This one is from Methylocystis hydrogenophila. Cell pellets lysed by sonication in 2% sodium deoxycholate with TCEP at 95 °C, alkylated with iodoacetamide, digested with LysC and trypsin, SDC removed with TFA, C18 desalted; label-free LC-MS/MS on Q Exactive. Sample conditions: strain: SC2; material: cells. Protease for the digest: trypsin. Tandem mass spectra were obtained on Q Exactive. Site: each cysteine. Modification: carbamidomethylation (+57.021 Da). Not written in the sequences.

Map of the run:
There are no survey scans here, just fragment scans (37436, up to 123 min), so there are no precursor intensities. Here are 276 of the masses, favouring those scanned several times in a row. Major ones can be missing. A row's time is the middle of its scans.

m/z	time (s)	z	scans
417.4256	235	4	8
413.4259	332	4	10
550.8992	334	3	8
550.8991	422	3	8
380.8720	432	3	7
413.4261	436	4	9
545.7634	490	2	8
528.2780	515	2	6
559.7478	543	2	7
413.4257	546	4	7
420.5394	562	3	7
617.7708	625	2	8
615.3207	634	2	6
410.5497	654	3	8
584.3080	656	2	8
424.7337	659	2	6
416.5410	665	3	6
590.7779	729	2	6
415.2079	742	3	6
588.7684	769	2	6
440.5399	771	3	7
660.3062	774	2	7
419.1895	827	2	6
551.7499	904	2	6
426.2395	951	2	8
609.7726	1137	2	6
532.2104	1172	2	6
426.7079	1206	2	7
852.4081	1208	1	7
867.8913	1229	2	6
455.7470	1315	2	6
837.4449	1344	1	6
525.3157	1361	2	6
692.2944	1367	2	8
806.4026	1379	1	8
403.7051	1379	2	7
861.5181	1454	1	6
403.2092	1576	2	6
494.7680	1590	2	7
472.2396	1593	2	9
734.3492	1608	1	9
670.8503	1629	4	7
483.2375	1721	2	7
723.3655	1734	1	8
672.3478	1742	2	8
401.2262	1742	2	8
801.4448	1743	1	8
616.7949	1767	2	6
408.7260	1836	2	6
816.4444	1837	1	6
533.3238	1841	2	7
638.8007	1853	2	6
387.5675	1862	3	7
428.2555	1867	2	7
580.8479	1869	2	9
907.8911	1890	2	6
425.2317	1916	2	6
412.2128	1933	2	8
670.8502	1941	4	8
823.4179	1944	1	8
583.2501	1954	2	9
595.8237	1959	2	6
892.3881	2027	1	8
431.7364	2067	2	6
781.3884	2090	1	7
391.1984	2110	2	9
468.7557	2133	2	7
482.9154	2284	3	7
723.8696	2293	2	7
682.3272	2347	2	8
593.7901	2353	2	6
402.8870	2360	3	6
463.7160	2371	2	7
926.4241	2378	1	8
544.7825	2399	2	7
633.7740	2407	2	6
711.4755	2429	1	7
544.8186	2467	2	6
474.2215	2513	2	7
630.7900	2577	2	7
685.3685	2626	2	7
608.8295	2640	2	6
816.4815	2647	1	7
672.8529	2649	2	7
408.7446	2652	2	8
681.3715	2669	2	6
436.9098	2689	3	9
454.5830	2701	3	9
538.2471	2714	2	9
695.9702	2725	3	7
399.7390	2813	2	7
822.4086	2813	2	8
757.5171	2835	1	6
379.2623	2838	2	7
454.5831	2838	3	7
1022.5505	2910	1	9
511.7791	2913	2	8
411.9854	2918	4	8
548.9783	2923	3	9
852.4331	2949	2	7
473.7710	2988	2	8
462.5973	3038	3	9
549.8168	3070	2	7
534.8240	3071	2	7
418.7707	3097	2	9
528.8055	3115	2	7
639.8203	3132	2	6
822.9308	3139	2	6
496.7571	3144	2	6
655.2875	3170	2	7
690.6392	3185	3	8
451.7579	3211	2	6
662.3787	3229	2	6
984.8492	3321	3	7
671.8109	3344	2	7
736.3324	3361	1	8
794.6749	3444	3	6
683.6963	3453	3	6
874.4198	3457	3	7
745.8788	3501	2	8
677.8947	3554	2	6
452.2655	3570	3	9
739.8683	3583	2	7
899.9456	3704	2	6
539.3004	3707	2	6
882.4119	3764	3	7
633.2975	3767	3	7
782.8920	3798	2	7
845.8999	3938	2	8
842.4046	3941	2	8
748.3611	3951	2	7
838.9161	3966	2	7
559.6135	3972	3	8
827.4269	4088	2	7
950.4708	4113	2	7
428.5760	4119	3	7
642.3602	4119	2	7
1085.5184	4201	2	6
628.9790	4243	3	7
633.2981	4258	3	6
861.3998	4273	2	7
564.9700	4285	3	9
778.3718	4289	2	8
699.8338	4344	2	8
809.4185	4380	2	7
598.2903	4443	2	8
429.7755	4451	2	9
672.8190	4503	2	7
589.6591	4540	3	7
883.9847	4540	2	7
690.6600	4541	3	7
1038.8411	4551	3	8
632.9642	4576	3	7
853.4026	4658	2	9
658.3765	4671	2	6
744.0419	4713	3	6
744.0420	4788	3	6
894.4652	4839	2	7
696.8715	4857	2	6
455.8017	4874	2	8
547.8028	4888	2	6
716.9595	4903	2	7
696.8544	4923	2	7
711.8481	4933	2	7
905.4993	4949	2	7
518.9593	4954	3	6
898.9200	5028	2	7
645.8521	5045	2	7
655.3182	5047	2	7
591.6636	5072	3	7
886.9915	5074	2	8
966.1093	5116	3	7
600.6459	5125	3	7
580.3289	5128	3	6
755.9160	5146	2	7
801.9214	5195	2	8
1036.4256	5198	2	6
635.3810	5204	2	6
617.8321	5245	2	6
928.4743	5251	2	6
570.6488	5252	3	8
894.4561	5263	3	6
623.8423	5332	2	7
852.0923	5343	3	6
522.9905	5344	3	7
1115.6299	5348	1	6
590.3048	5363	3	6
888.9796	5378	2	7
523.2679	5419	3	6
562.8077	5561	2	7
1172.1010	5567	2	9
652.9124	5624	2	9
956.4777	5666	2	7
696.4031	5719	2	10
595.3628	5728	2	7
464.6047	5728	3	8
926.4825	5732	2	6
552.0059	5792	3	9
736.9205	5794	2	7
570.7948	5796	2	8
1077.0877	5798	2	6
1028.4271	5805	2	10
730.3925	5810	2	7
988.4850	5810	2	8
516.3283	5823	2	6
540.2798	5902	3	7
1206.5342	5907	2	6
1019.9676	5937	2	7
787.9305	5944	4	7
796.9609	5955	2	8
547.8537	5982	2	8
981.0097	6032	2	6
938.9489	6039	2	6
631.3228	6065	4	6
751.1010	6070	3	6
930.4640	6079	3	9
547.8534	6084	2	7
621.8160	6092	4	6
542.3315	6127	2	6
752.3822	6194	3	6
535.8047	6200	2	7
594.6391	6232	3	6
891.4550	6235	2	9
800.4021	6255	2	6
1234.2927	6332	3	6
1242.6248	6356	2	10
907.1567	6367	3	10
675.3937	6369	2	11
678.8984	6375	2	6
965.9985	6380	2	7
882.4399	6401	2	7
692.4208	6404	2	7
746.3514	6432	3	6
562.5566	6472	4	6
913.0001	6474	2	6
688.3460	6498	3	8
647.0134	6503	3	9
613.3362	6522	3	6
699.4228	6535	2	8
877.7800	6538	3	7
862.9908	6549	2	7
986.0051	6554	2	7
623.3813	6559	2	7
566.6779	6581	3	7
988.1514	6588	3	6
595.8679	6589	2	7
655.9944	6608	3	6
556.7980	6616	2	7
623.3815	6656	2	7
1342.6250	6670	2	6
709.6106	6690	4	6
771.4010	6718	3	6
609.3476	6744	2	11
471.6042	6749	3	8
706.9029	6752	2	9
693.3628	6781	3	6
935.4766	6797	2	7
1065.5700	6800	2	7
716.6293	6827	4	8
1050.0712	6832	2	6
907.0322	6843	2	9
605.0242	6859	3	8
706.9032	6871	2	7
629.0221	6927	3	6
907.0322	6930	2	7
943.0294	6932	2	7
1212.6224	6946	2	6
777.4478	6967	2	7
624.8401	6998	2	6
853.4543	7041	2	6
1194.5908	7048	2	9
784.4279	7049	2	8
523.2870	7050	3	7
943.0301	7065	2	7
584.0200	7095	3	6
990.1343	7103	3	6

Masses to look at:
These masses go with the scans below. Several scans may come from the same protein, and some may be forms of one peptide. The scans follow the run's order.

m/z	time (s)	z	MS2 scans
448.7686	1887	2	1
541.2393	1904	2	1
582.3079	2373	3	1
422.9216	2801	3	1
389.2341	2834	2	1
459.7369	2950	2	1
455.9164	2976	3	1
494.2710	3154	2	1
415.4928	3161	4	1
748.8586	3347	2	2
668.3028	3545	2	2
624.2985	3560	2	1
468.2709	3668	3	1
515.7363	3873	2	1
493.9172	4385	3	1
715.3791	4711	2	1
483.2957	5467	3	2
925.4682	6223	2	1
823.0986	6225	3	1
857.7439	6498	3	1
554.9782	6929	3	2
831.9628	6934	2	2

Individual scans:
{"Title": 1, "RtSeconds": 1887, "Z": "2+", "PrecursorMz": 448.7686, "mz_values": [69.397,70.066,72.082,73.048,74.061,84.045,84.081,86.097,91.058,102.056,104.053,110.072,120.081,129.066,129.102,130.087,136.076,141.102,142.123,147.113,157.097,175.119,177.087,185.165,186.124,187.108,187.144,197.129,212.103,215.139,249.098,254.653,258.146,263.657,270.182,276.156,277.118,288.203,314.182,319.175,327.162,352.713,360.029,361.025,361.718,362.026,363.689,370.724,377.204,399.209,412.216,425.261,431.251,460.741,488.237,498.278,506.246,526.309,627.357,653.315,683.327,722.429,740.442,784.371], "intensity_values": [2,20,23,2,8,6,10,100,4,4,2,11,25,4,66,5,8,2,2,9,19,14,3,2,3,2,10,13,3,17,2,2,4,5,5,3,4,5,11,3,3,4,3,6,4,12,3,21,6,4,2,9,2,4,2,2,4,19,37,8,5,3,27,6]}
Best hit: GVLTTHLR (confidence 99%)
Source protein: Beta-ketoacyl-[acyl-carrier-protein] synthase III (fabH, A0A3G8MAE3, Methylocystis rosea)
Labelled peaks:
* 86.097 = immonium L/I
* 129.102 = a2
* 627.357 = y5
* 740.442 = y6
* 72.082 = immonium V
* 370.724 = y6(2+)
* 526.309 = y4
* 157.097 = b2
* 215.139 = int LT
* 175.119 = y1
* 197.129 = int LT-H2O
* 110.072 = immonium H
* 314.182 = y5(2+)
* 187.144 = int LT-CO
* 425.261 = y3
* 74.061 = immonium T
* 270.182 = b3
* 263.657 = y4(2+)
* 288.203 = y2
* 254.653 = y4-H2O(2+)

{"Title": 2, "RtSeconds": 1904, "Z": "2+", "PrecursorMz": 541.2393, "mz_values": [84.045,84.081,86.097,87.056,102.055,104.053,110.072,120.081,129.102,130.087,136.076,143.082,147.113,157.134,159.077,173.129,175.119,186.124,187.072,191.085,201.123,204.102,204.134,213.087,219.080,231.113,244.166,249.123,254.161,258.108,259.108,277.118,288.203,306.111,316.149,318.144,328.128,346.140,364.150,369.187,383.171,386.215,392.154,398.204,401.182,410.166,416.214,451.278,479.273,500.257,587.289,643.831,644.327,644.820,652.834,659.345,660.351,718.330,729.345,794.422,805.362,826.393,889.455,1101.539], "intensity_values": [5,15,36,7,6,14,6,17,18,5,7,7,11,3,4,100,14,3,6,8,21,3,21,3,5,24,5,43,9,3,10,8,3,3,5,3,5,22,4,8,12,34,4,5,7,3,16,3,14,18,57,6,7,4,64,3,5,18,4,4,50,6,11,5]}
Best hit: EFSMSNPNR (confidence 99%)
Source protein: Aminopeptidase N (pepN, A0ABX6EIG8, Methylocystis rosea)
Labelled peaks:
* 587.289 = y5
* 805.362 = y7
* 249.123 = a2
* 386.215 = y3
* 346.140 = b3-H2O
* 718.330 = y6
* 500.257 = y4
* 120.081 = immonium F
* 104.053 = immonium M
* 175.119 = y1
* 259.108 = b2-H2O
* 277.118 = b2
* 369.187 = y3-NH3
* 87.056 = immonium N
* 102.055 = a1
* 84.045 = immonium E-H2O
* 364.150 = b3
* 306.111 = int SMS
Another precursor seems to contribute: SLDPRPQPPSEPDGK (3+), giving y1 147.113, b2 201.123, y2 204.134, b3 316.149, y4 416.214, y7 729.345, y8 826.393

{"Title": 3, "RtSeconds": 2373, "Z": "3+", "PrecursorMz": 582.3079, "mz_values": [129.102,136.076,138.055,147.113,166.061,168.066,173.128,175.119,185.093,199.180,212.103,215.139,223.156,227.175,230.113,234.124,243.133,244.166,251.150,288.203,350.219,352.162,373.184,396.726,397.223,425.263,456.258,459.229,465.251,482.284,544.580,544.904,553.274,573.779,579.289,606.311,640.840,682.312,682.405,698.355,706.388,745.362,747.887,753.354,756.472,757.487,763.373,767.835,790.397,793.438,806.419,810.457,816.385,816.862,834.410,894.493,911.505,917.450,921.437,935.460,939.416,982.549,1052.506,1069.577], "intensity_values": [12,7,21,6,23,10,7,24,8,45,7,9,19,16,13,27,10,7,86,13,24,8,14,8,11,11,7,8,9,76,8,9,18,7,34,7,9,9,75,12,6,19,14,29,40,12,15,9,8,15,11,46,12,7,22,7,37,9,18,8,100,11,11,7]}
Best hit: LHVDGGPSATQTVGHLR (confidence 99%)
Source protein: Beta-ketoacyl-[acyl-carrier-protein] synthase III (fabH, A0A3G8MAE3, Methylocystis rosea)
Labelled peaks:
* 251.150 = b2
* 482.284 = y4
* 682.405 = y6
* 810.457 = y7
* 911.505 = y8
* 579.289 = b6
* 175.119 = y1
* 350.219 = b3
* 834.410 = b9
* 745.362 = b8-H2O
* 223.156 = a2
* 763.373 = b8
* 793.438 = y7-NH3
* 747.887 = y15(2+)
* 373.184 = b8-H2O(2+)
* 288.203 = y2
* 230.113 = int TQ
* 698.355 = y14(2+)
* 806.419 = a9
* 425.263 = y3
* 397.223 = y7-NH3(2+)
* 982.549 = y9
* 640.840 = y13(2+)
* 917.450 = b10-H2O
* 352.162 = int HVD
* 935.460 = b10
* 185.093 = int PS
* 396.726 = y7-H2O(2+)
* 459.229 = b10-H2O(2+)
* 212.103 = int GGP
* 1069.577 = y10
* 456.258 = y8(2+)
* 573.779 = b12-H2O(2+)

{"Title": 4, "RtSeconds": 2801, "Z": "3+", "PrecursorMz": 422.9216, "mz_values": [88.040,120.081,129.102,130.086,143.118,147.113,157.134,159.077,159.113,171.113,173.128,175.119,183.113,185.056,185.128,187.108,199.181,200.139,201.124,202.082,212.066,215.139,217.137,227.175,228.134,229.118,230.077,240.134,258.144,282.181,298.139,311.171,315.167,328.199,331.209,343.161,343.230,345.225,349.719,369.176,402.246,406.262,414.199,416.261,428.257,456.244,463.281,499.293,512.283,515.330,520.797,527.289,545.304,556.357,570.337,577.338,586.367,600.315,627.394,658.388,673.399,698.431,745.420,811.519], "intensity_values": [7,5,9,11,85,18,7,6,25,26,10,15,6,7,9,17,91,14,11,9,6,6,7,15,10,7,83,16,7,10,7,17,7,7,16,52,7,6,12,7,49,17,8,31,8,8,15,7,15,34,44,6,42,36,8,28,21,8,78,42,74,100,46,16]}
Best hit: LLDNLAAGRPVK (confidence 99%)
Source protein: NADH-quinone oxidoreductase subunit NuoE (nuoE, A0ABX6EIK2, Methylocystis rosea)
Labelled peaks:
* 698.431 = y7
* 199.181 = a2
* 627.394 = y6
* 343.161 = int LDN
* 520.797 = y10(2+)
* 556.357 = y5
* 577.338 = y11(2+)
* 147.113 = y1
* 406.262 = y8(2+)
* 811.519 = y8
* 227.175 = b2
* 512.283 = y10-NH3(2+)
* 463.281 = y9(2+)
* 349.719 = y7(2+)
* 130.086 = y1-NH3
* 129.102 = y1-H2O
* 456.244 = b4
* 414.199 = int DNLA
* 343.230 = y3
* 88.040 = immonium D

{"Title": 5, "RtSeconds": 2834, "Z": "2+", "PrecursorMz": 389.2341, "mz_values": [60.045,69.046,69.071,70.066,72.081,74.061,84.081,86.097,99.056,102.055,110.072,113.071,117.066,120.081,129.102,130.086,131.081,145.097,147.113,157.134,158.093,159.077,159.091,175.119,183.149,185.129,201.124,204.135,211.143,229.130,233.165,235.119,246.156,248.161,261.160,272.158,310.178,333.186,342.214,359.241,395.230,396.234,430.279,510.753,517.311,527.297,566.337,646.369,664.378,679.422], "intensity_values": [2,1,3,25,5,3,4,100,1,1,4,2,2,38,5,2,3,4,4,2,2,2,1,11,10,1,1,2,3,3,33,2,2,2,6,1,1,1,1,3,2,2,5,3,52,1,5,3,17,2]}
Best hit: IFSALAR (confidence 99%)
Source protein: Nonribosomal peptide synthetase MxaA (EHO51_16455, A0A3G8M9I5, Methylocystis rosea)
Labelled peaks:
* 86.097 = immonium L/I
* 517.311 = y5
* 120.081 = immonium F
* 233.165 = a2
* 664.378 = y6
* 175.119 = y1
* 261.160 = b2
* 430.279 = y4
* 229.130 = y2-NH3
* 646.369 = y6-H2O
* 131.081 = int SA-CO
* 359.241 = y3
* 246.156 = y2
* 159.077 = int SA
* 158.093 = y1-NH3
* 60.045 = immonium S
* 157.134 = int AL-CO
* 185.129 = int AL
* 342.214 = y3-NH3
* 272.158 = int SAL

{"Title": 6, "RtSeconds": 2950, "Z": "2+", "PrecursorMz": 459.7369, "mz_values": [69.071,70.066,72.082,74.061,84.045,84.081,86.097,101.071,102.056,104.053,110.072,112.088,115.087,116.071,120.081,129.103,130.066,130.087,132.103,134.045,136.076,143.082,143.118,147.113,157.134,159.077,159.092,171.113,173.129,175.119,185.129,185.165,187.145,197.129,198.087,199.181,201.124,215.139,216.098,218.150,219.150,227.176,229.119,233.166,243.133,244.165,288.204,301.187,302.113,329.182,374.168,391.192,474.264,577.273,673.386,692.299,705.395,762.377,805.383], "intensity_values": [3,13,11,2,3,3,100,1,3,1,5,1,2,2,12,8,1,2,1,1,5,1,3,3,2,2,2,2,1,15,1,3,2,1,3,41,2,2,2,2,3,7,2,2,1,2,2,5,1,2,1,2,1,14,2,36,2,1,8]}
Best hit: IIDWTDR (confidence 98%)
Source protein: Beta-ketoacyl-[acyl-carrier-protein] synthase III (fabH, A0A3G8MAE3, Methylocystis rosea)
Labelled peaks:
* 86.097 = immonium L/I
* 199.181 = a2
* 692.299 = y5
* 175.119 = y1
* 577.273 = y4
* 805.383 = y6
* 227.176 = b2
* 391.192 = y3
* 159.092 = immonium W
* 201.124 = int ID-CO
* 229.119 = int ID
* 74.061 = immonium T
* 302.113 = int DW
* 374.168 = y3-NH3
* 112.088 = immonium R-NH3

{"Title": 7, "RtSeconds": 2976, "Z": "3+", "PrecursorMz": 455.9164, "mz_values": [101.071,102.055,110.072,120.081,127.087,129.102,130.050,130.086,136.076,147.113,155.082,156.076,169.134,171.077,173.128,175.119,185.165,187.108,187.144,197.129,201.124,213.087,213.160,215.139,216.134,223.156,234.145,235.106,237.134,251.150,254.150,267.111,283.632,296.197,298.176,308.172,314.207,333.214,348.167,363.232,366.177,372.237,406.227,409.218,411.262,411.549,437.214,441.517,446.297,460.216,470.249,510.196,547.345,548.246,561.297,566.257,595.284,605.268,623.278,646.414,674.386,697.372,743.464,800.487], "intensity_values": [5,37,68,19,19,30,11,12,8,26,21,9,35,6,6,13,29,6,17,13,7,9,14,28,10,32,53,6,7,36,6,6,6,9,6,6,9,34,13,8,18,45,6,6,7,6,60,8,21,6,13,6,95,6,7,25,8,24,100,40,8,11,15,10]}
Best hit: HIDAEGPVTLVSK (confidence 99%)
Source protein: Lipopolysaccharide transport periplasmic protein LptA (lptA, A0A3G8M6D1, Methylocystis rosea)
Labelled peaks:
* 623.278 = b6
* 547.345 = y5
* 110.072 = immonium H
* 437.214 = b4
* 234.145 = y2
* 372.237 = y7(2+)
* 646.414 = y6
* 102.055 = immonium E
* 251.150 = b2
* 169.134 = int PV-CO
* 333.214 = y3
* 223.156 = a2
* 129.102 = y1-H2O
* 185.165 = int LV-CO
* 215.139 = y4-NH3(2+)
* 147.113 = y1
* 566.257 = b5
* 605.268 = b6-H2O
* 446.297 = y4
* 155.082 = int GP
* 127.087 = int GP-CO
* 366.177 = b3
* 743.464 = y7
* 213.160 = int LV
* 197.129 = int PV
* 348.167 = b3-H2O
* 130.086 = y1-NH3
* 800.487 = y8
* 216.134 = y2-H2O
* 296.197 = int VTL-H2O
* 314.207 = int VTL
* 595.284 = a6
* 363.232 = y7-H2O(2+)
* 201.124 = int VT
* 411.262 = int PVTL
* 298.176 = int PVT
* 283.632 = b5(2+)
* 187.108 = int VS
* 409.218 = a4
* 173.128 = int VT-CO
* 548.246 = b5-H2O
* 254.150 = int GPV

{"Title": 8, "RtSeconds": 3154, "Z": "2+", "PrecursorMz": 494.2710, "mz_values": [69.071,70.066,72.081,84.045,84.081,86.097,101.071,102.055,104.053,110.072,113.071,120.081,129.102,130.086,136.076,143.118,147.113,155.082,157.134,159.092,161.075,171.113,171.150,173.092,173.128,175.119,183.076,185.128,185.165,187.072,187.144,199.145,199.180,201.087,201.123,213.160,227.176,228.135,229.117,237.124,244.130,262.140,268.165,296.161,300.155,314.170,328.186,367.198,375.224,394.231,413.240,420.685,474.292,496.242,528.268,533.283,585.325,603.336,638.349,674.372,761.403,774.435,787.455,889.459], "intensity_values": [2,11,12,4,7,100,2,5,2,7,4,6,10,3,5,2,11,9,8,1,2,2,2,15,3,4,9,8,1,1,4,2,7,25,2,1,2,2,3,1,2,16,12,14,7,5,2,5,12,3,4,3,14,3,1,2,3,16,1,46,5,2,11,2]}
Best hit: EAIAEVLDK (confidence 99%)
Source protein: Rrf2 family transcriptional regulator (EHO51_06255, A0A3G8M5C9, Methylocystis rosea)
Labelled peaks:
* 86.097 = immonium L/I
* 674.372 = y6
* 201.087 = b2
* 603.336 = y5
* 262.140 = y2
* 173.092 = a2
* 296.161 = b3-H2O
* 474.292 = y4
* 375.224 = y3
* 72.081 = immonium V
* 787.455 = y7
* 147.113 = y1
* 129.102 = y1-H2O
* 183.076 = b2-H2O
* 157.134 = int AI-CO
* 185.128 = int AI
* 84.081 = immonium K-NH3
* 300.155 = int AEV
* 102.055 = a1
* 367.198 = b4-H2O
* 314.170 = b3
* 84.045 = immonium E-H2O
* 413.240 = int IAEV
* 394.231 = y7(2+)
* 130.086 = y1-NH3
* 585.325 = y5-H2O
* 496.242 = b5-H2O
* 229.117 = int EV
* 201.123 = int EV-CO
* 244.130 = y2-H2O
* 328.186 = int VLD
* 185.165 = int VL-CO
* 213.160 = int VL

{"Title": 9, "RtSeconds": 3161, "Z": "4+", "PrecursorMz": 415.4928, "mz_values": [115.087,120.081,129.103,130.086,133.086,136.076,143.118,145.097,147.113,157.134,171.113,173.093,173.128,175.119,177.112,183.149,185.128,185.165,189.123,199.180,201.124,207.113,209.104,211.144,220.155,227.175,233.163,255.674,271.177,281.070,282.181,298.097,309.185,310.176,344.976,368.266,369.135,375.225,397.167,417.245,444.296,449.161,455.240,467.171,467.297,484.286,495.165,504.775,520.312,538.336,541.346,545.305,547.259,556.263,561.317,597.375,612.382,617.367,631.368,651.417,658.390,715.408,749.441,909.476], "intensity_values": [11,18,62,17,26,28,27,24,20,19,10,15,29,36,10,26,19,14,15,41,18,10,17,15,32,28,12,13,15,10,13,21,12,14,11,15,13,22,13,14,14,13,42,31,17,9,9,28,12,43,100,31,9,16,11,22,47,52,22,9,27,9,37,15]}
Best hit: AGKPIALVCHAPGVLR (confidence 99%)
Source protein: Type 1 glutamine amidotransferase domain-containing protein (F7D13_12620, A0ABX6EJ44, Methylocystis rosea)
Labelled peaks:
* 541.346 = y5
* 612.382 = y6
* 538.336 = b6
* 455.240 = y8(2+)
* 749.441 = y7
* 175.119 = y1
* 504.775 = y9(2+)
* 375.225 = y7(2+)
* 120.081 = b3-H2O(2+)
* 467.297 = b5
* 909.476 = y8
* 271.177 = y5(2+)
* 444.296 = y4
* 282.181 = int PIA
* 369.135 = int CHA
* 397.167 = int VCH
* 561.317 = y10(2+)
* 651.417 = b7

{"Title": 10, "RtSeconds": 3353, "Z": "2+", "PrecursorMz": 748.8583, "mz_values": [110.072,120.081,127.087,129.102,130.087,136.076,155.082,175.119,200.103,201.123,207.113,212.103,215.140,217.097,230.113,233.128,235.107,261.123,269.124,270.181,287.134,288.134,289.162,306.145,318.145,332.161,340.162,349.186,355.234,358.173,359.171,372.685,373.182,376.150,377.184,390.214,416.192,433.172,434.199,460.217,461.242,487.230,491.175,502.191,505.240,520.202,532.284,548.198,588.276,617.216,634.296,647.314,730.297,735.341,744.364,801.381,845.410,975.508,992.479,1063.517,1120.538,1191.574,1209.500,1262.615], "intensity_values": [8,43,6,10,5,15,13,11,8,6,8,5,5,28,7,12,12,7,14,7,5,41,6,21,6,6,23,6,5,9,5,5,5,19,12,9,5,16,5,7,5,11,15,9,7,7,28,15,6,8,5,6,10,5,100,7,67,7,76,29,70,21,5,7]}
Best hit: FSAAGAFTPDAASAGR (confidence 99%)
Source protein: Aminopeptidase N (pepN, A0ABX6EIG8, Methylocystis rosea)
Labelled peaks:
* 744.364 = y8
* 992.479 = y10
* 1120.538 = y12
* 845.410 = y9
* 120.081 = immonium F
* 288.134 = b3-H2O
* 1063.517 = y11
* 532.284 = y6
* 217.097 = b2-H2O
* 306.145 = b3
* 1191.574 = y13
* 235.107 = b2
* 377.184 = b4
* 487.230 = b6-H2O
* 175.119 = y1
* 207.113 = a2
* 200.103 = int AAG
* 505.240 = b6
* 230.113 = int SAA
* 1262.615 = y14
* 349.186 = a4
* 647.314 = y7
* 461.242 = y5
* 359.171 = b4-H2O
* 735.341 = b8-H2O
* 434.199 = b5
* 416.192 = b5-H2O
* 373.182 = y4-NH3
* 212.103 = int SAA-H2O
* 372.685 = y8(2+)
* 634.296 = b7-H2O
* 287.134 = int SAAG

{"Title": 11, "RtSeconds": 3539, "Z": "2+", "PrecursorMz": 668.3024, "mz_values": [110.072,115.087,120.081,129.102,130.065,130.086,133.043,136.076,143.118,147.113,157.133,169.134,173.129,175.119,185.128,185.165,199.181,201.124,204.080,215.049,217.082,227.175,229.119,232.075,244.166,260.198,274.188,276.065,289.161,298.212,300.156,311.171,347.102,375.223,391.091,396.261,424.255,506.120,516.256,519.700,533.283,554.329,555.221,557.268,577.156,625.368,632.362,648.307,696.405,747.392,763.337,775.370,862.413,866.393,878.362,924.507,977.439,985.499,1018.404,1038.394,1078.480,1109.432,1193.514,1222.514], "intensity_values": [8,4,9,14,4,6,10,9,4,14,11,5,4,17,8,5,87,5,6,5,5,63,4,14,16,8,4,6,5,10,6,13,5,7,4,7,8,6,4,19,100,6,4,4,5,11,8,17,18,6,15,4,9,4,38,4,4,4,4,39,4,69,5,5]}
Best hit: LLACDDDPFNR (confidence 99%)
Source protein: Aminopeptidase N (pepN, A0ABX6EIG8, Methylocystis rosea)
Labelled peaks:
* 533.283 = y4
* 199.181 = a2
* 1109.432 = y9
* 227.175 = b2
* 1038.394 = y8
* 878.362 = y7
* 519.700 = y8(2+)
* 175.119 = y1
* 648.307 = y5
* 763.337 = y6
* 232.075 = int AC
* 157.133 = int LA-CO
* 133.043 = immonium C(cam)
* 298.212 = b3
* 120.081 = immonium F
* 185.128 = int LA
* 204.080 = int AC-CO
* 276.065 = int CD
* 506.120 = int CDDD
* 1222.514 = y10
* 289.161 = y2
* 347.102 = int ACD
* 516.256 = y4-NH3
* 555.221 = y9(2+)
* 391.091 = int CDD

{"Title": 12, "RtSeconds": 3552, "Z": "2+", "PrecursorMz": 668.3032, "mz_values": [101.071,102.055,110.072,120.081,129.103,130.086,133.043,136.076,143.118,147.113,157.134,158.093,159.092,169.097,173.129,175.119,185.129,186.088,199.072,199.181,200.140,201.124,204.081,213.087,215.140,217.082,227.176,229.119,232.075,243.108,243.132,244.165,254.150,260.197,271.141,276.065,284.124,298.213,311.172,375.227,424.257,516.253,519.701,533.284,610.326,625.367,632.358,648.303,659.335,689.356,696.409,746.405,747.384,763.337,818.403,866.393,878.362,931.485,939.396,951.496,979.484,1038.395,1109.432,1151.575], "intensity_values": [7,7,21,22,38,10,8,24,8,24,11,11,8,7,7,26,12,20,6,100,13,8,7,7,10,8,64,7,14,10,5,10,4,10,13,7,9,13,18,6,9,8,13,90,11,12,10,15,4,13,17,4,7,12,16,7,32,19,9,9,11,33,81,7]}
Same precursor as scan 11 and at about the same time. Shared peaks include that scan's b3, y1, y4, y6, y7, y8, y8(2+) and y9.
Best hit: LLACDDDPFNR (confidence 99%)
Source protein: Aminopeptidase N (pepN, A0ABX6EIG8, Methylocystis rosea)
Labelled peaks:
* 199.181 = a2
* 533.284 = y4
* 1109.432 = y9
* 227.176 = b2
* 1038.395 = y8
* 878.362 = y7
* 175.119 = y1
* 120.081 = immonium F
* 232.075 = int AC
* 519.701 = y8(2+)
* 298.213 = b3
* 185.129 = int LA
* 763.337 = y6
* 157.134 = int LA-CO
* 158.093 = y1-NH3
* 133.043 = immonium C(cam)
* 516.253 = y4-NH3
* 276.065 = int CD
* 213.087 = int DP
* 204.081 = int AC-CO

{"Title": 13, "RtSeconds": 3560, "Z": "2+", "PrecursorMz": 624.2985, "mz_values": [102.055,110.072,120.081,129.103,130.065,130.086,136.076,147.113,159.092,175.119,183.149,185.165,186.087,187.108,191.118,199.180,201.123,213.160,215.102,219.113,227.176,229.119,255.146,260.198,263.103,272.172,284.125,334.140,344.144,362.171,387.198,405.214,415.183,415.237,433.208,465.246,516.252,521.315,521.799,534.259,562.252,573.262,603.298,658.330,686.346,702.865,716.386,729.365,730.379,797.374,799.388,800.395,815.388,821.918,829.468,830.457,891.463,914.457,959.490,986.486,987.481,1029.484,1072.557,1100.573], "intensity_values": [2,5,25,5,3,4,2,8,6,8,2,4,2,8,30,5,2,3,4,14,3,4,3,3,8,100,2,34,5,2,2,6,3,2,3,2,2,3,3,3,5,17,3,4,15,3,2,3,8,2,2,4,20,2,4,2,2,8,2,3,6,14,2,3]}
Best hit: AFDVEIGEDPR (confidence 99%)
Source protein: Competence/damage-inducible protein A (F7D13_06165, A0ABX6EFV2, Methylocystis rosea)
Labelled peaks:
* 272.172 = y2
* 334.140 = b3
* 191.118 = a2
* 120.081 = immonium F
* 815.388 = y7
* 573.262 = y5
* 686.346 = y6
* 1029.484 = y9
* 219.113 = b2
* 914.457 = y8
* 187.108 = int DV-CO
* 263.103 = int FD
* 175.119 = y1
* 405.214 = a4
* 344.144 = int DVE
* 562.252 = b5
* 215.102 = int DV
* 229.119 = int VE
* 534.259 = a5
* 255.146 = y2-NH3
* 433.208 = b4
* 415.183 = int IGED
* 201.123 = int VE-CO
* 797.374 = y7-H2O
* 102.055 = immonium E
* 362.171 = int FDV
* 387.198 = y3

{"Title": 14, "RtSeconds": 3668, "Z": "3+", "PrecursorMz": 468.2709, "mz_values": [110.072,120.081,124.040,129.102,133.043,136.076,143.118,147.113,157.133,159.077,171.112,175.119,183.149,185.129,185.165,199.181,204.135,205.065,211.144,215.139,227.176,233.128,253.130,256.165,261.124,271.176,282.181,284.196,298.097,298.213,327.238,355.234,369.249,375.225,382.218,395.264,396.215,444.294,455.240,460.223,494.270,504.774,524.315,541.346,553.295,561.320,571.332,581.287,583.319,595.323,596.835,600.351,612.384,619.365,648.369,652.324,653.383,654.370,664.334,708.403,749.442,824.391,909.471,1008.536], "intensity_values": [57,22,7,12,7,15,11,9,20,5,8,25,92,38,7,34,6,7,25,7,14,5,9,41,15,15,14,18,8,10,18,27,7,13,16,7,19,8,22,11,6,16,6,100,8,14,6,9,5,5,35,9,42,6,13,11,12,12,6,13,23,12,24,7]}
Compared with scan 9, this peptide measures about 256.15 Da lighter. Shared peaks include that scan's y5(2+), y6, y7, y7(2+), y8, y8(2+), y9(2+) and y10(2+). Moved by the same mass: scan 9's b5 to 211.144 (b2 here), b6 to 282.181 (b3 here), b7 to 395.264 (b4 here).
Best hit: PIALVCHAPGVLR (confidence 99%)
Source protein: Type 1 glutamine amidotransferase domain-containing protein (F7D13_12620, A0ABX6EJ44, Methylocystis rosea)
Labelled peaks:
* 541.346 = y5
* 183.149 = a2
* 110.072 = immonium H
* 612.384 = y6
* 185.129 = int IA
* 596.835 = y11(2+)
* 175.119 = y1
* 211.144 = b2
* 909.471 = y8
* 749.442 = y7
* 455.240 = y8(2+)
* 157.133 = int IA-CO
* 396.215 = b7(2+)
* 284.196 = int ALV
* 504.774 = y9(2+)
* 271.176 = y5(2+)
* 282.181 = b3
* 561.320 = y10(2+)
* 375.225 = y7(2+)
* 654.370 = b6
* 653.383 = y12(2+)
* 298.213 = int IAL
* 298.097 = int CH
* 444.294 = y4
* 1008.536 = y9
* 133.043 = immonium C(cam)
* 395.264 = b4
* 524.315 = y5-NH3

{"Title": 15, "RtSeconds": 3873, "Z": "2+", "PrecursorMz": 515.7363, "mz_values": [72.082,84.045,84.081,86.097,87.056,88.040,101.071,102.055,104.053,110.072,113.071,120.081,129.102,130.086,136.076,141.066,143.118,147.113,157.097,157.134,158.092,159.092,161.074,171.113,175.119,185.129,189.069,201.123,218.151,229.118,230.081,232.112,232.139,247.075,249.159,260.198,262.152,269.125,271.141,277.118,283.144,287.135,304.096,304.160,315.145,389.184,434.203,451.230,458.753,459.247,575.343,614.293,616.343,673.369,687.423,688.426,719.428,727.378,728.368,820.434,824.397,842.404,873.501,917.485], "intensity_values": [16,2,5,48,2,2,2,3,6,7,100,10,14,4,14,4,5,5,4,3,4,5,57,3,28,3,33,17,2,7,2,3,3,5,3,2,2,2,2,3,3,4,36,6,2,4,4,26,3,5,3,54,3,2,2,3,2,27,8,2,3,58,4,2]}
Best hit: GMDLYFER (confidence 75%) or GMDIYFER (confidence 20%)
The sequence fits with Ile and with Leu.
Source protein: Aminopeptidase N (pepN, A0ABX6EIG8, Methylocystis rosea)
Labelled peaks (top candidate):
* 842.404 = y6
* 161.074 = a2
* 614.293 = y4
* 86.097 = immonium L/I
* 304.096 = b3
* 189.069 = b2
* 175.119 = y1
* 727.378 = y5
* 451.230 = y3
* 201.123 = int DL-CO
* 136.076 = immonium Y
* 120.081 = immonium F
* 229.118 = int DL
* 104.053 = immonium M
* 304.160 = y2
* 247.075 = int MD
* 434.203 = y3-NH3
* 158.092 = y1-NH3
* 287.135 = y2-NH3
* 102.055 = immonium E
* 277.118 = int FE
* 824.397 = y6-H2O
* 84.045 = immonium E-H2O
* 88.040 = immonium D

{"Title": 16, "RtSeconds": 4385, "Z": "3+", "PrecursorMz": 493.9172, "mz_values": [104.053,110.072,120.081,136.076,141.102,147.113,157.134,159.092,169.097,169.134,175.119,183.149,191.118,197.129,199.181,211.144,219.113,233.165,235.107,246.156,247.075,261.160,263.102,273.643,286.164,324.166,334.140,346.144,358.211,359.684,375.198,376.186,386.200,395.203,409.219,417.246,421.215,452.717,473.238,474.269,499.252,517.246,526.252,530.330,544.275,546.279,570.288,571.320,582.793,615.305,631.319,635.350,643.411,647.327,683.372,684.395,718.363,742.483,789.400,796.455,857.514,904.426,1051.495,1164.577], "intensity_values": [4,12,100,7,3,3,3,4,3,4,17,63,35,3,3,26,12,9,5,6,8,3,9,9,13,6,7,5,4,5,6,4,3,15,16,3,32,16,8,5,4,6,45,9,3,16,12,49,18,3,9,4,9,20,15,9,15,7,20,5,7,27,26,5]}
Best hit: FAPLFDAATHYAR (confidence 99%)
Source protein: Transglutaminase family protein (EHO51_10300, A0A3G8M689, Methylocystis rosea)
Labelled peaks:
* 120.081 = immonium F
* 183.149 = int PL-CO
* 526.252 = y9(2+)
* 191.118 = a2
* 421.215 = y11(3+)
* 904.426 = y8
* 211.144 = int PL
* 1051.495 = y9
* 789.400 = y7
* 647.327 = y5
* 582.793 = y10(2+)
* 175.119 = y1
* 546.279 = y4
* 452.717 = y8(2+)
* 409.219 = y3
* 718.363 = y6
* 395.203 = y7(2+)
* 219.113 = b2
* 110.072 = immonium H
* 631.319 = y11(2+)
* 273.643 = y4(2+)
* 263.102 = int FD
* 233.165 = int LF-CO
* 473.238 = int PLFD
* 334.140 = int FDA
* 136.076 = immonium Y
* 517.246 = y9-H2O(2+)
* 246.156 = y2
* 324.166 = y5(2+)
* 359.684 = y6(2+)
* 1164.577 = y10
* 235.107 = int YA
* 376.186 = int LFD
* 358.211 = int PLF
* 261.160 = int LF
* 544.275 = int PLFDA
* 386.200 = y7-H2O(2+)
Another precursor seems to contribute: APTTAQIIIPVAER (3+), giving b2 169.097, y3 375.198, y4 474.269, b6 570.288, y5 571.320, b7 683.372, b8 796.455

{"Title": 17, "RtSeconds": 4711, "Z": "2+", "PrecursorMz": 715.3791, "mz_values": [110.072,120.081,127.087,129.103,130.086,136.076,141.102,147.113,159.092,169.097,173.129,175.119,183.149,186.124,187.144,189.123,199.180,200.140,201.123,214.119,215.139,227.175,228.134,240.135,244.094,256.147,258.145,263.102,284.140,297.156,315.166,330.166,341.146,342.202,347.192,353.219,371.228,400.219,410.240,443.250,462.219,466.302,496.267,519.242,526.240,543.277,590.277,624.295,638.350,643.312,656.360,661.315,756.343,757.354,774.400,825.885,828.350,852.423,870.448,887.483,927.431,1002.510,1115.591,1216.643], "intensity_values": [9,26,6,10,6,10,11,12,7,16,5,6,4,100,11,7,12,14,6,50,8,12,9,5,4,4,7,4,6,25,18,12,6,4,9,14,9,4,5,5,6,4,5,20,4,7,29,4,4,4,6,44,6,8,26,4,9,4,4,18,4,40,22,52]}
Best hit: NVTLDLLAAGDAEK (confidence 99%)
Source protein: Aminopeptidase N (pepN, A0ABX6EIG8, Methylocystis rosea)
Labelled peaks:
* 186.124 = a2
* 1216.643 = y12
* 214.119 = b2
* 661.315 = y7
* 1002.510 = y10
* 590.277 = y6
* 774.400 = y8
* 297.156 = b3-H2O
* 1115.591 = y11
* 519.242 = y5
* 887.483 = y9
* 315.166 = b3
* 199.180 = int LL-CO
* 330.166 = y3-NH3
* 227.175 = int LL
* 147.113 = y1
* 187.144 = int TL-CO
* 129.103 = y1-H2O
* 347.192 = y3
* 215.139 = int TL
* 258.145 = y2-H2O
* 543.277 = b5
* 656.360 = b6
* 130.086 = y1-NH3
* 201.123 = int VT
* 462.219 = y4
* 410.240 = b4-H2O
* 443.250 = int TLDL
* 173.129 = int VT-CO
* 244.094 = int AGD
* 342.202 = int LDL
* 638.350 = b6-H2O

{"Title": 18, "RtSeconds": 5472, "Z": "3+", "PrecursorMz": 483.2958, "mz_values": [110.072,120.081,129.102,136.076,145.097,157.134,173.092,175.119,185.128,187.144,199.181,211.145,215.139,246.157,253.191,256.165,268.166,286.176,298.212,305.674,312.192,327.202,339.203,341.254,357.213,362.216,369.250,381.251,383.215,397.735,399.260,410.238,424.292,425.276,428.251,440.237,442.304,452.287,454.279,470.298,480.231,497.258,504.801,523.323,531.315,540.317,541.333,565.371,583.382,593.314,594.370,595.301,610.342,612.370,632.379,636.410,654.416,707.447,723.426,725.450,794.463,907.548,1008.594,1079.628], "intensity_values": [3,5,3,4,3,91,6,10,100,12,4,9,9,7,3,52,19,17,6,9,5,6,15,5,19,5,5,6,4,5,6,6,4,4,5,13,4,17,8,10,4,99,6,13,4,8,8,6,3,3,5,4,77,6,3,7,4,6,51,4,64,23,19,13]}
Best hit: LAALATLALLGGHAR (confidence 99%)
Source protein: Aminopeptidase N (pepN, A0ABX6EIG8, Methylocystis rosea)
Labelled peaks:
* 185.128 = b2
* 497.258 = y5
* 157.134 = a2
* 610.342 = y6
* 794.463 = y8
* 256.165 = b3
* 723.426 = y7
* 907.548 = y9
* 268.166 = int LAT-H2O
* 1008.594 = y10
* 357.213 = int ALAT
* 286.176 = int LAT
* 440.237 = y4
* 523.323 = b6-H2O
* 1079.628 = y11
* 187.144 = int TL-CO
* 175.119 = y1
* 215.139 = int TL
* 305.674 = y6(2+)
* 541.333 = b6
* 454.279 = y9(2+)
* 540.317 = y11(2+)
* 636.410 = b7-H2O
* 246.157 = y2
* 327.202 = int AALA
* 504.801 = y10(2+)
* 173.092 = int AT
* 399.260 = int LATL
* 298.212 = int LAL
* 707.447 = b8-H2O
* 397.735 = y8(2+)
* 369.250 = b4
* 362.216 = y7(2+)
* 341.254 = a4
* 531.315 = y11-H2O(2+)
* 725.450 = b8
* 383.215 = y3
* 480.231 = y5-NH3
* 654.416 = b7
* 632.379 = y13(2+)
* 110.072 = immonium H
* 145.097 = int AT-CO
* 593.314 = y6-NH3

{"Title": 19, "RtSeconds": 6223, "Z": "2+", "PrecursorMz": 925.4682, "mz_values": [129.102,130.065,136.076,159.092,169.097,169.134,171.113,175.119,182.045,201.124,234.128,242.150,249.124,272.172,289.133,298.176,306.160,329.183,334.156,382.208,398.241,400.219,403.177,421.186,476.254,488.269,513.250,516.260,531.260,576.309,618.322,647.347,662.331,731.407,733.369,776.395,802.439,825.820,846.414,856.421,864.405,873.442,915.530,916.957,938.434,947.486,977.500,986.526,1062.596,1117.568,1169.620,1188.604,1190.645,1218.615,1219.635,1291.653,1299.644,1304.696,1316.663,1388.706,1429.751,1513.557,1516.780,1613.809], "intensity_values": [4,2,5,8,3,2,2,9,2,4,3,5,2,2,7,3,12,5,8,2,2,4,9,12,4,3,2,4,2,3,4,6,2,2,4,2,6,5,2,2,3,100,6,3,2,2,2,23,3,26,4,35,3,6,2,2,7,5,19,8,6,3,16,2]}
Best hit: WFSLQAMIPEAATTQR (confidence 98%)
Source protein: Aminopeptidase N (pepN, A0ABX6EIG8, Methylocystis rosea)
Labelled peaks:
* 873.442 = y8
* 1188.604 = y11
* 1117.568 = y10
* 986.526 = y9
* 1316.663 = y12
* 1516.780 = y14
* 306.160 = a2
* 421.186 = b3
* 403.177 = b3-H2O
* 175.119 = y1
* 159.092 = immonium W
* 334.156 = b2
* 1299.644 = y12-NH3
* 647.347 = y6
* 1429.751 = y13
* 242.150 = int LQ
* 329.183 = int SLQ
* 516.260 = b4-H2O
* 400.219 = int SLQA
* 733.369 = b6
* 201.124 = int SL
* 916.957 = parent-NH3(2+)
* 576.309 = y5
* 864.405 = b7
* 856.421 = y8-NH3
* 662.331 = b5
* 776.395 = y7
* 977.500 = b8

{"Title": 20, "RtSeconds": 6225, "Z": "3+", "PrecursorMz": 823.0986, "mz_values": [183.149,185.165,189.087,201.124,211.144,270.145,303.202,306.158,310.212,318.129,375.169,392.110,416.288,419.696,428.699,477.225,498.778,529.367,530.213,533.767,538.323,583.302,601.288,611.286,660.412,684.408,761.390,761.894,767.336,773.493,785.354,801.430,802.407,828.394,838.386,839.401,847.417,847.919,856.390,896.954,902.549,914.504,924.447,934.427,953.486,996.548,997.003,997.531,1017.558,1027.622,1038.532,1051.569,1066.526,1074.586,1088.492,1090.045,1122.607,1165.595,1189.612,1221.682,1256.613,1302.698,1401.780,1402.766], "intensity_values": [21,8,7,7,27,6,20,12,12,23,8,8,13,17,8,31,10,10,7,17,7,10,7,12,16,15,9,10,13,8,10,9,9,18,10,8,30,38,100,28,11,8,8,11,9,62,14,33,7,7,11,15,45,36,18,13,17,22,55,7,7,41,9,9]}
Best hit: RNPAGDSSAPLVLDGDELMLLGVK (confidence 99%)
Source protein: Aminopeptidase N (pepN, A0ABX6EIG8, Methylocystis rosea)
Labelled peaks:
* 856.390 = b9
* 1189.612 = y11
* 1066.526 = b11
* 1302.698 = y12
* 1074.586 = y10
* 477.225 = b10(2+)
* 211.144 = int PL
* 1165.595 = b12
* 183.149 = int PL-CO
* 303.202 = y3
* 828.394 = a9
* 419.696 = b9-H2O(2+)
* 533.767 = b11(2+)
* 660.412 = y6
* 767.336 = b8-H2O
* 416.288 = y4
* 611.286 = b6
* 310.212 = int PLV
* 1038.532 = a11
* 785.354 = b8
* 583.302 = b12(2+)
* 529.367 = y5
* 838.386 = b9-H2O
* 773.493 = y7
* 428.699 = b9(2+)
* 1017.558 = y9
* 538.323 = int PLVLD

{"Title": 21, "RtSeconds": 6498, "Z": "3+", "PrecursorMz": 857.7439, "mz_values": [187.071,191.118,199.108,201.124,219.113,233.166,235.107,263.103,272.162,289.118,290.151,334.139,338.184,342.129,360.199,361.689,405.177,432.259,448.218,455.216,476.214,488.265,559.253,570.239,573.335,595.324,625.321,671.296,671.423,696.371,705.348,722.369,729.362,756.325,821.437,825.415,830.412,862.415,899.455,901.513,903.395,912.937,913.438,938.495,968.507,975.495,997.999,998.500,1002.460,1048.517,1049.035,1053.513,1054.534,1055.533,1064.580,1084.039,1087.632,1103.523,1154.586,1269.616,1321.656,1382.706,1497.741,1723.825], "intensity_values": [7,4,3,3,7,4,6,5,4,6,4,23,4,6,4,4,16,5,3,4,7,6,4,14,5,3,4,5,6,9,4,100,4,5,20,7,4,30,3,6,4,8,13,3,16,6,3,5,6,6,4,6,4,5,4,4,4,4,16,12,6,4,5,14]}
Best hit: DAFAATGLTPEDLDWFVPHQANR (confidence 99%)
Source protein: Beta-ketoacyl-[acyl-carrier-protein] synthase III (fabH, A0A3G8MAE3, Methylocystis rosea)
Labelled peaks:
* 722.369 = y6
* 862.415 = y14(2+)
* 334.139 = b3
* 821.437 = y7
* 968.507 = y8
* 1154.586 = y9
* 405.177 = b4
* 1723.825 = y14
* 570.239 = int PEDLD
* 913.438 = y15(2+) 13C
* 1269.616 = y10
* 912.937 = y15(2+)
* 219.113 = int AF
* 187.071 = b2
* 476.214 = b5
* 342.129 = int PED
* 488.265 = y4
* 1048.517 = y18(2+)
* 1497.741 = y12
* 756.325 = int PEDLDW
* 998.500 = y17(2+) 13C
* 705.348 = y6-NH3
* 1382.706 = y11
* 830.412 = b9-H2O
* 361.689 = y6(2+)
* 360.199 = y3
* 455.216 = int PEDL
* 1084.039 = y19(2+)
* 191.118 = int AF-CO
* 729.362 = b8-H2O
* 290.151 = int AFA
* 625.321 = y5
* 559.253 = b6-H2O
* 272.162 = int TGL
* 199.108 = int TP
* 997.999 = y17(2+)
* 448.218 = a5

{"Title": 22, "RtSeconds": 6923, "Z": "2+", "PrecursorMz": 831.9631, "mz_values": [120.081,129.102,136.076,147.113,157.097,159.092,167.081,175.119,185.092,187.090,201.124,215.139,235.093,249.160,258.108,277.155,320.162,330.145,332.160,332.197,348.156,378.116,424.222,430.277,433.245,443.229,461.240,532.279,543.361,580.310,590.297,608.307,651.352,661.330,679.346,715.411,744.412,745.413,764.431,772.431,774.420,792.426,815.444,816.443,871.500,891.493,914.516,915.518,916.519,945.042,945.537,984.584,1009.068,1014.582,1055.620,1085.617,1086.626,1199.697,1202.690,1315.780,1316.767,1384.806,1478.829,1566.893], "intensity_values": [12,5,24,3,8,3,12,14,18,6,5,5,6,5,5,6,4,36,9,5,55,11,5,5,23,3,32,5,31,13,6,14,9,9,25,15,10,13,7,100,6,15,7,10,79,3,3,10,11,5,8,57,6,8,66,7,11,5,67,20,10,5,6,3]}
Best hit: PSYLFALVGGDLGVVR (confidence 99%)
Source protein: Aminopeptidase N (pepN, A0ABX6EIG8, Methylocystis rosea)
Labelled peaks:
* 772.431 = y8
* 871.500 = y9
* 1202.690 = y12
* 1055.620 = y11
* 984.584 = y10
* 348.156 = b3
* 330.145 = b3-H2O
* 461.240 = b4
* 543.361 = y5
* 679.346 = b6
* 136.076 = immonium Y
* 433.245 = a4
* 1315.780 = y13
* 185.092 = b2
* 792.426 = b7
* 715.411 = y7
* 608.307 = b5
* 175.119 = y1
* 580.310 = a5
* 120.081 = immonium F
* 167.081 = b2-H2O
* 651.352 = a6
* 661.330 = b6-H2O
* 157.097 = a2
* 764.431 = a7
* 1478.829 = y14
* 774.420 = b7-H2O
* 590.297 = b5-H2O
* 277.155 = int YL
* 430.277 = y4
* 332.197 = int LFA
* 249.160 = int YL-CO
* 424.222 = int YLF
* 320.162 = a3
* 891.493 = b8
* 443.229 = b4-H2O

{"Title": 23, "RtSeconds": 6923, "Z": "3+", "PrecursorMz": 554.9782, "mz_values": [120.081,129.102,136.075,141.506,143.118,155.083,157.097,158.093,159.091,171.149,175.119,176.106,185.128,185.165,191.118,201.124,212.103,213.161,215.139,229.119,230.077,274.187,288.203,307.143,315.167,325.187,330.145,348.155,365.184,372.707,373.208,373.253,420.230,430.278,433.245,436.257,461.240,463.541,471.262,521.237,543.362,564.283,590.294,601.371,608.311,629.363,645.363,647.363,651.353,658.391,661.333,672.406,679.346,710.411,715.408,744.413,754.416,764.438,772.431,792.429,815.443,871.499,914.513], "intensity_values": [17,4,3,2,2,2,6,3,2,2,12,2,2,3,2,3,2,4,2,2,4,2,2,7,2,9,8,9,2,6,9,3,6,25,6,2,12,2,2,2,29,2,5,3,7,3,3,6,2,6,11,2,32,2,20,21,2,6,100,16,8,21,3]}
The same neutral mass as scan 22, at another charge and at about the same time. The peaks in common include scan 22's b6, b7, y1, y4, y5, y7, y8 and y9.
Best hit: PSYLFALVGGDLGVVR (confidence 99%)
Source protein: Aminopeptidase N (pepN, A0ABX6EIG8, Methylocystis rosea)
Labelled peaks:
* 772.431 = y8
* 679.346 = b6
* 543.362 = y5
* 430.278 = y4
* 871.499 = y9
* 715.408 = y7
* 120.081 = immonium F
* 792.429 = b7
* 175.119 = y1
* 461.240 = b4
* 661.333 = b6-H2O
* 348.155 = b3
* 330.145 = b3-H2O
* 608.311 = b5
* 764.438 = a7
* 433.245 = a4
* 157.097 = a2
* 658.391 = y6
* 590.294 = b5-H2O
* 213.161 = int LV
* 230.077 = int GGD
* 185.165 = int LV-CO
* 136.075 = immonium Y
* 201.124 = int DL-CO
* 373.253 = y3
* 158.093 = y1-NH3
* 274.187 = y2
* 651.353 = a6
* 754.416 = y8-H2O
* 436.257 = y9(2+)
* 185.128 = int AL
* 229.119 = int DL

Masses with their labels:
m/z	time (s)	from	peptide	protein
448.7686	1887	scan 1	GVLTTHLR	fabH
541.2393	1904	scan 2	EFSMSNPNR	pepN
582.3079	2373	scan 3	LHVDGGPSATQTVGHLR	fabH
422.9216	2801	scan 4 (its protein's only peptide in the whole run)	LLDNLAAGRPVK	nuoE (rests on one peptide)
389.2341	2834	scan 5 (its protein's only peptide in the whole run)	IFSALAR	Nonribosomal peptide synthetase MxaA (A0A3G8M9I5) (rests on one peptide)
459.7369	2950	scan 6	IIDWTDR	fabH
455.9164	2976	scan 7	HIDAEGPVTLVSK	lptA
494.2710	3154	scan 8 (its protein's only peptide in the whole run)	EAIAEVLDK	Rrf2 family transcriptional regulator (A0A3G8M5C9) (rests on one peptide)
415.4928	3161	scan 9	AGKPIALVCHAPGVLR	Type 1 glutamine amidotransferase domain-containing protein (A0ABX6EJ44)
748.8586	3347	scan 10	FSAAGAFTPDAASAGR	pepN
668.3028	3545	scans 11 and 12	LLACDDDPFNR	pepN
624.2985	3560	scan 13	AFDVEIGEDPR	Competence/damage-inducible protein A (A0ABX6EFV2)
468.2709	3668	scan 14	PIALVCHAPGVLR	Type 1 glutamine amidotransferase domain-containing protein (A0ABX6EJ44)
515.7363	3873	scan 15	GMDLYFER (I or L uncertain)	pepN
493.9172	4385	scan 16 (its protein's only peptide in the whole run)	FAPLFDAATHYAR	Transglutaminase family protein (A0A3G8M689) (rests on one peptide)
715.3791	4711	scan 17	NVTLDLLAAGDAEK	pepN
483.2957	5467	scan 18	LAALATLALLGGHAR	pepN
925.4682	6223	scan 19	WFSLQAMIPEAATTQR	pepN
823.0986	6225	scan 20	RNPAGDSSAPLVLDGDELMLLGVK	pepN
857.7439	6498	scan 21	DAFAATGLTPEDLDWFVPHQANR	fabH
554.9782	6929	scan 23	PSYLFALVGGDLGVVR	pepN
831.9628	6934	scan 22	PSYLFALVGGDLGVVR	pepN

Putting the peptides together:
- Scans 1, 3, 6 and 21: 4 peptides of Beta-ketoacyl-[acyl-carrier-protein] synthase III (fabH, A0A3G8MAE3, Methylocystis rosea). These scans cover residues 148-154, 182-189, 198-214 and 234-256 of its 325 residues.
- Scans 2, 10, 11, 12, 15, 17, 18, 19, 20, 22 and 23: 9 peptides of Aminopeptidase N (pepN, A0ABX6EIG8, Methylocystis rosea). These scans cover residues 45-68, 190-205, 410-417, 565-575, 670-685, 690-703, 722-736, 757-772 and 781-789 of its 878 residues.
- Scans 9 and 14: 2 peptides of Type 1 glutamine amidotransferase domain-containing protein (F7D13_12620, A0ABX6EJ44, Methylocystis rosea). These scans cover residues 125-140 of its 227 residues.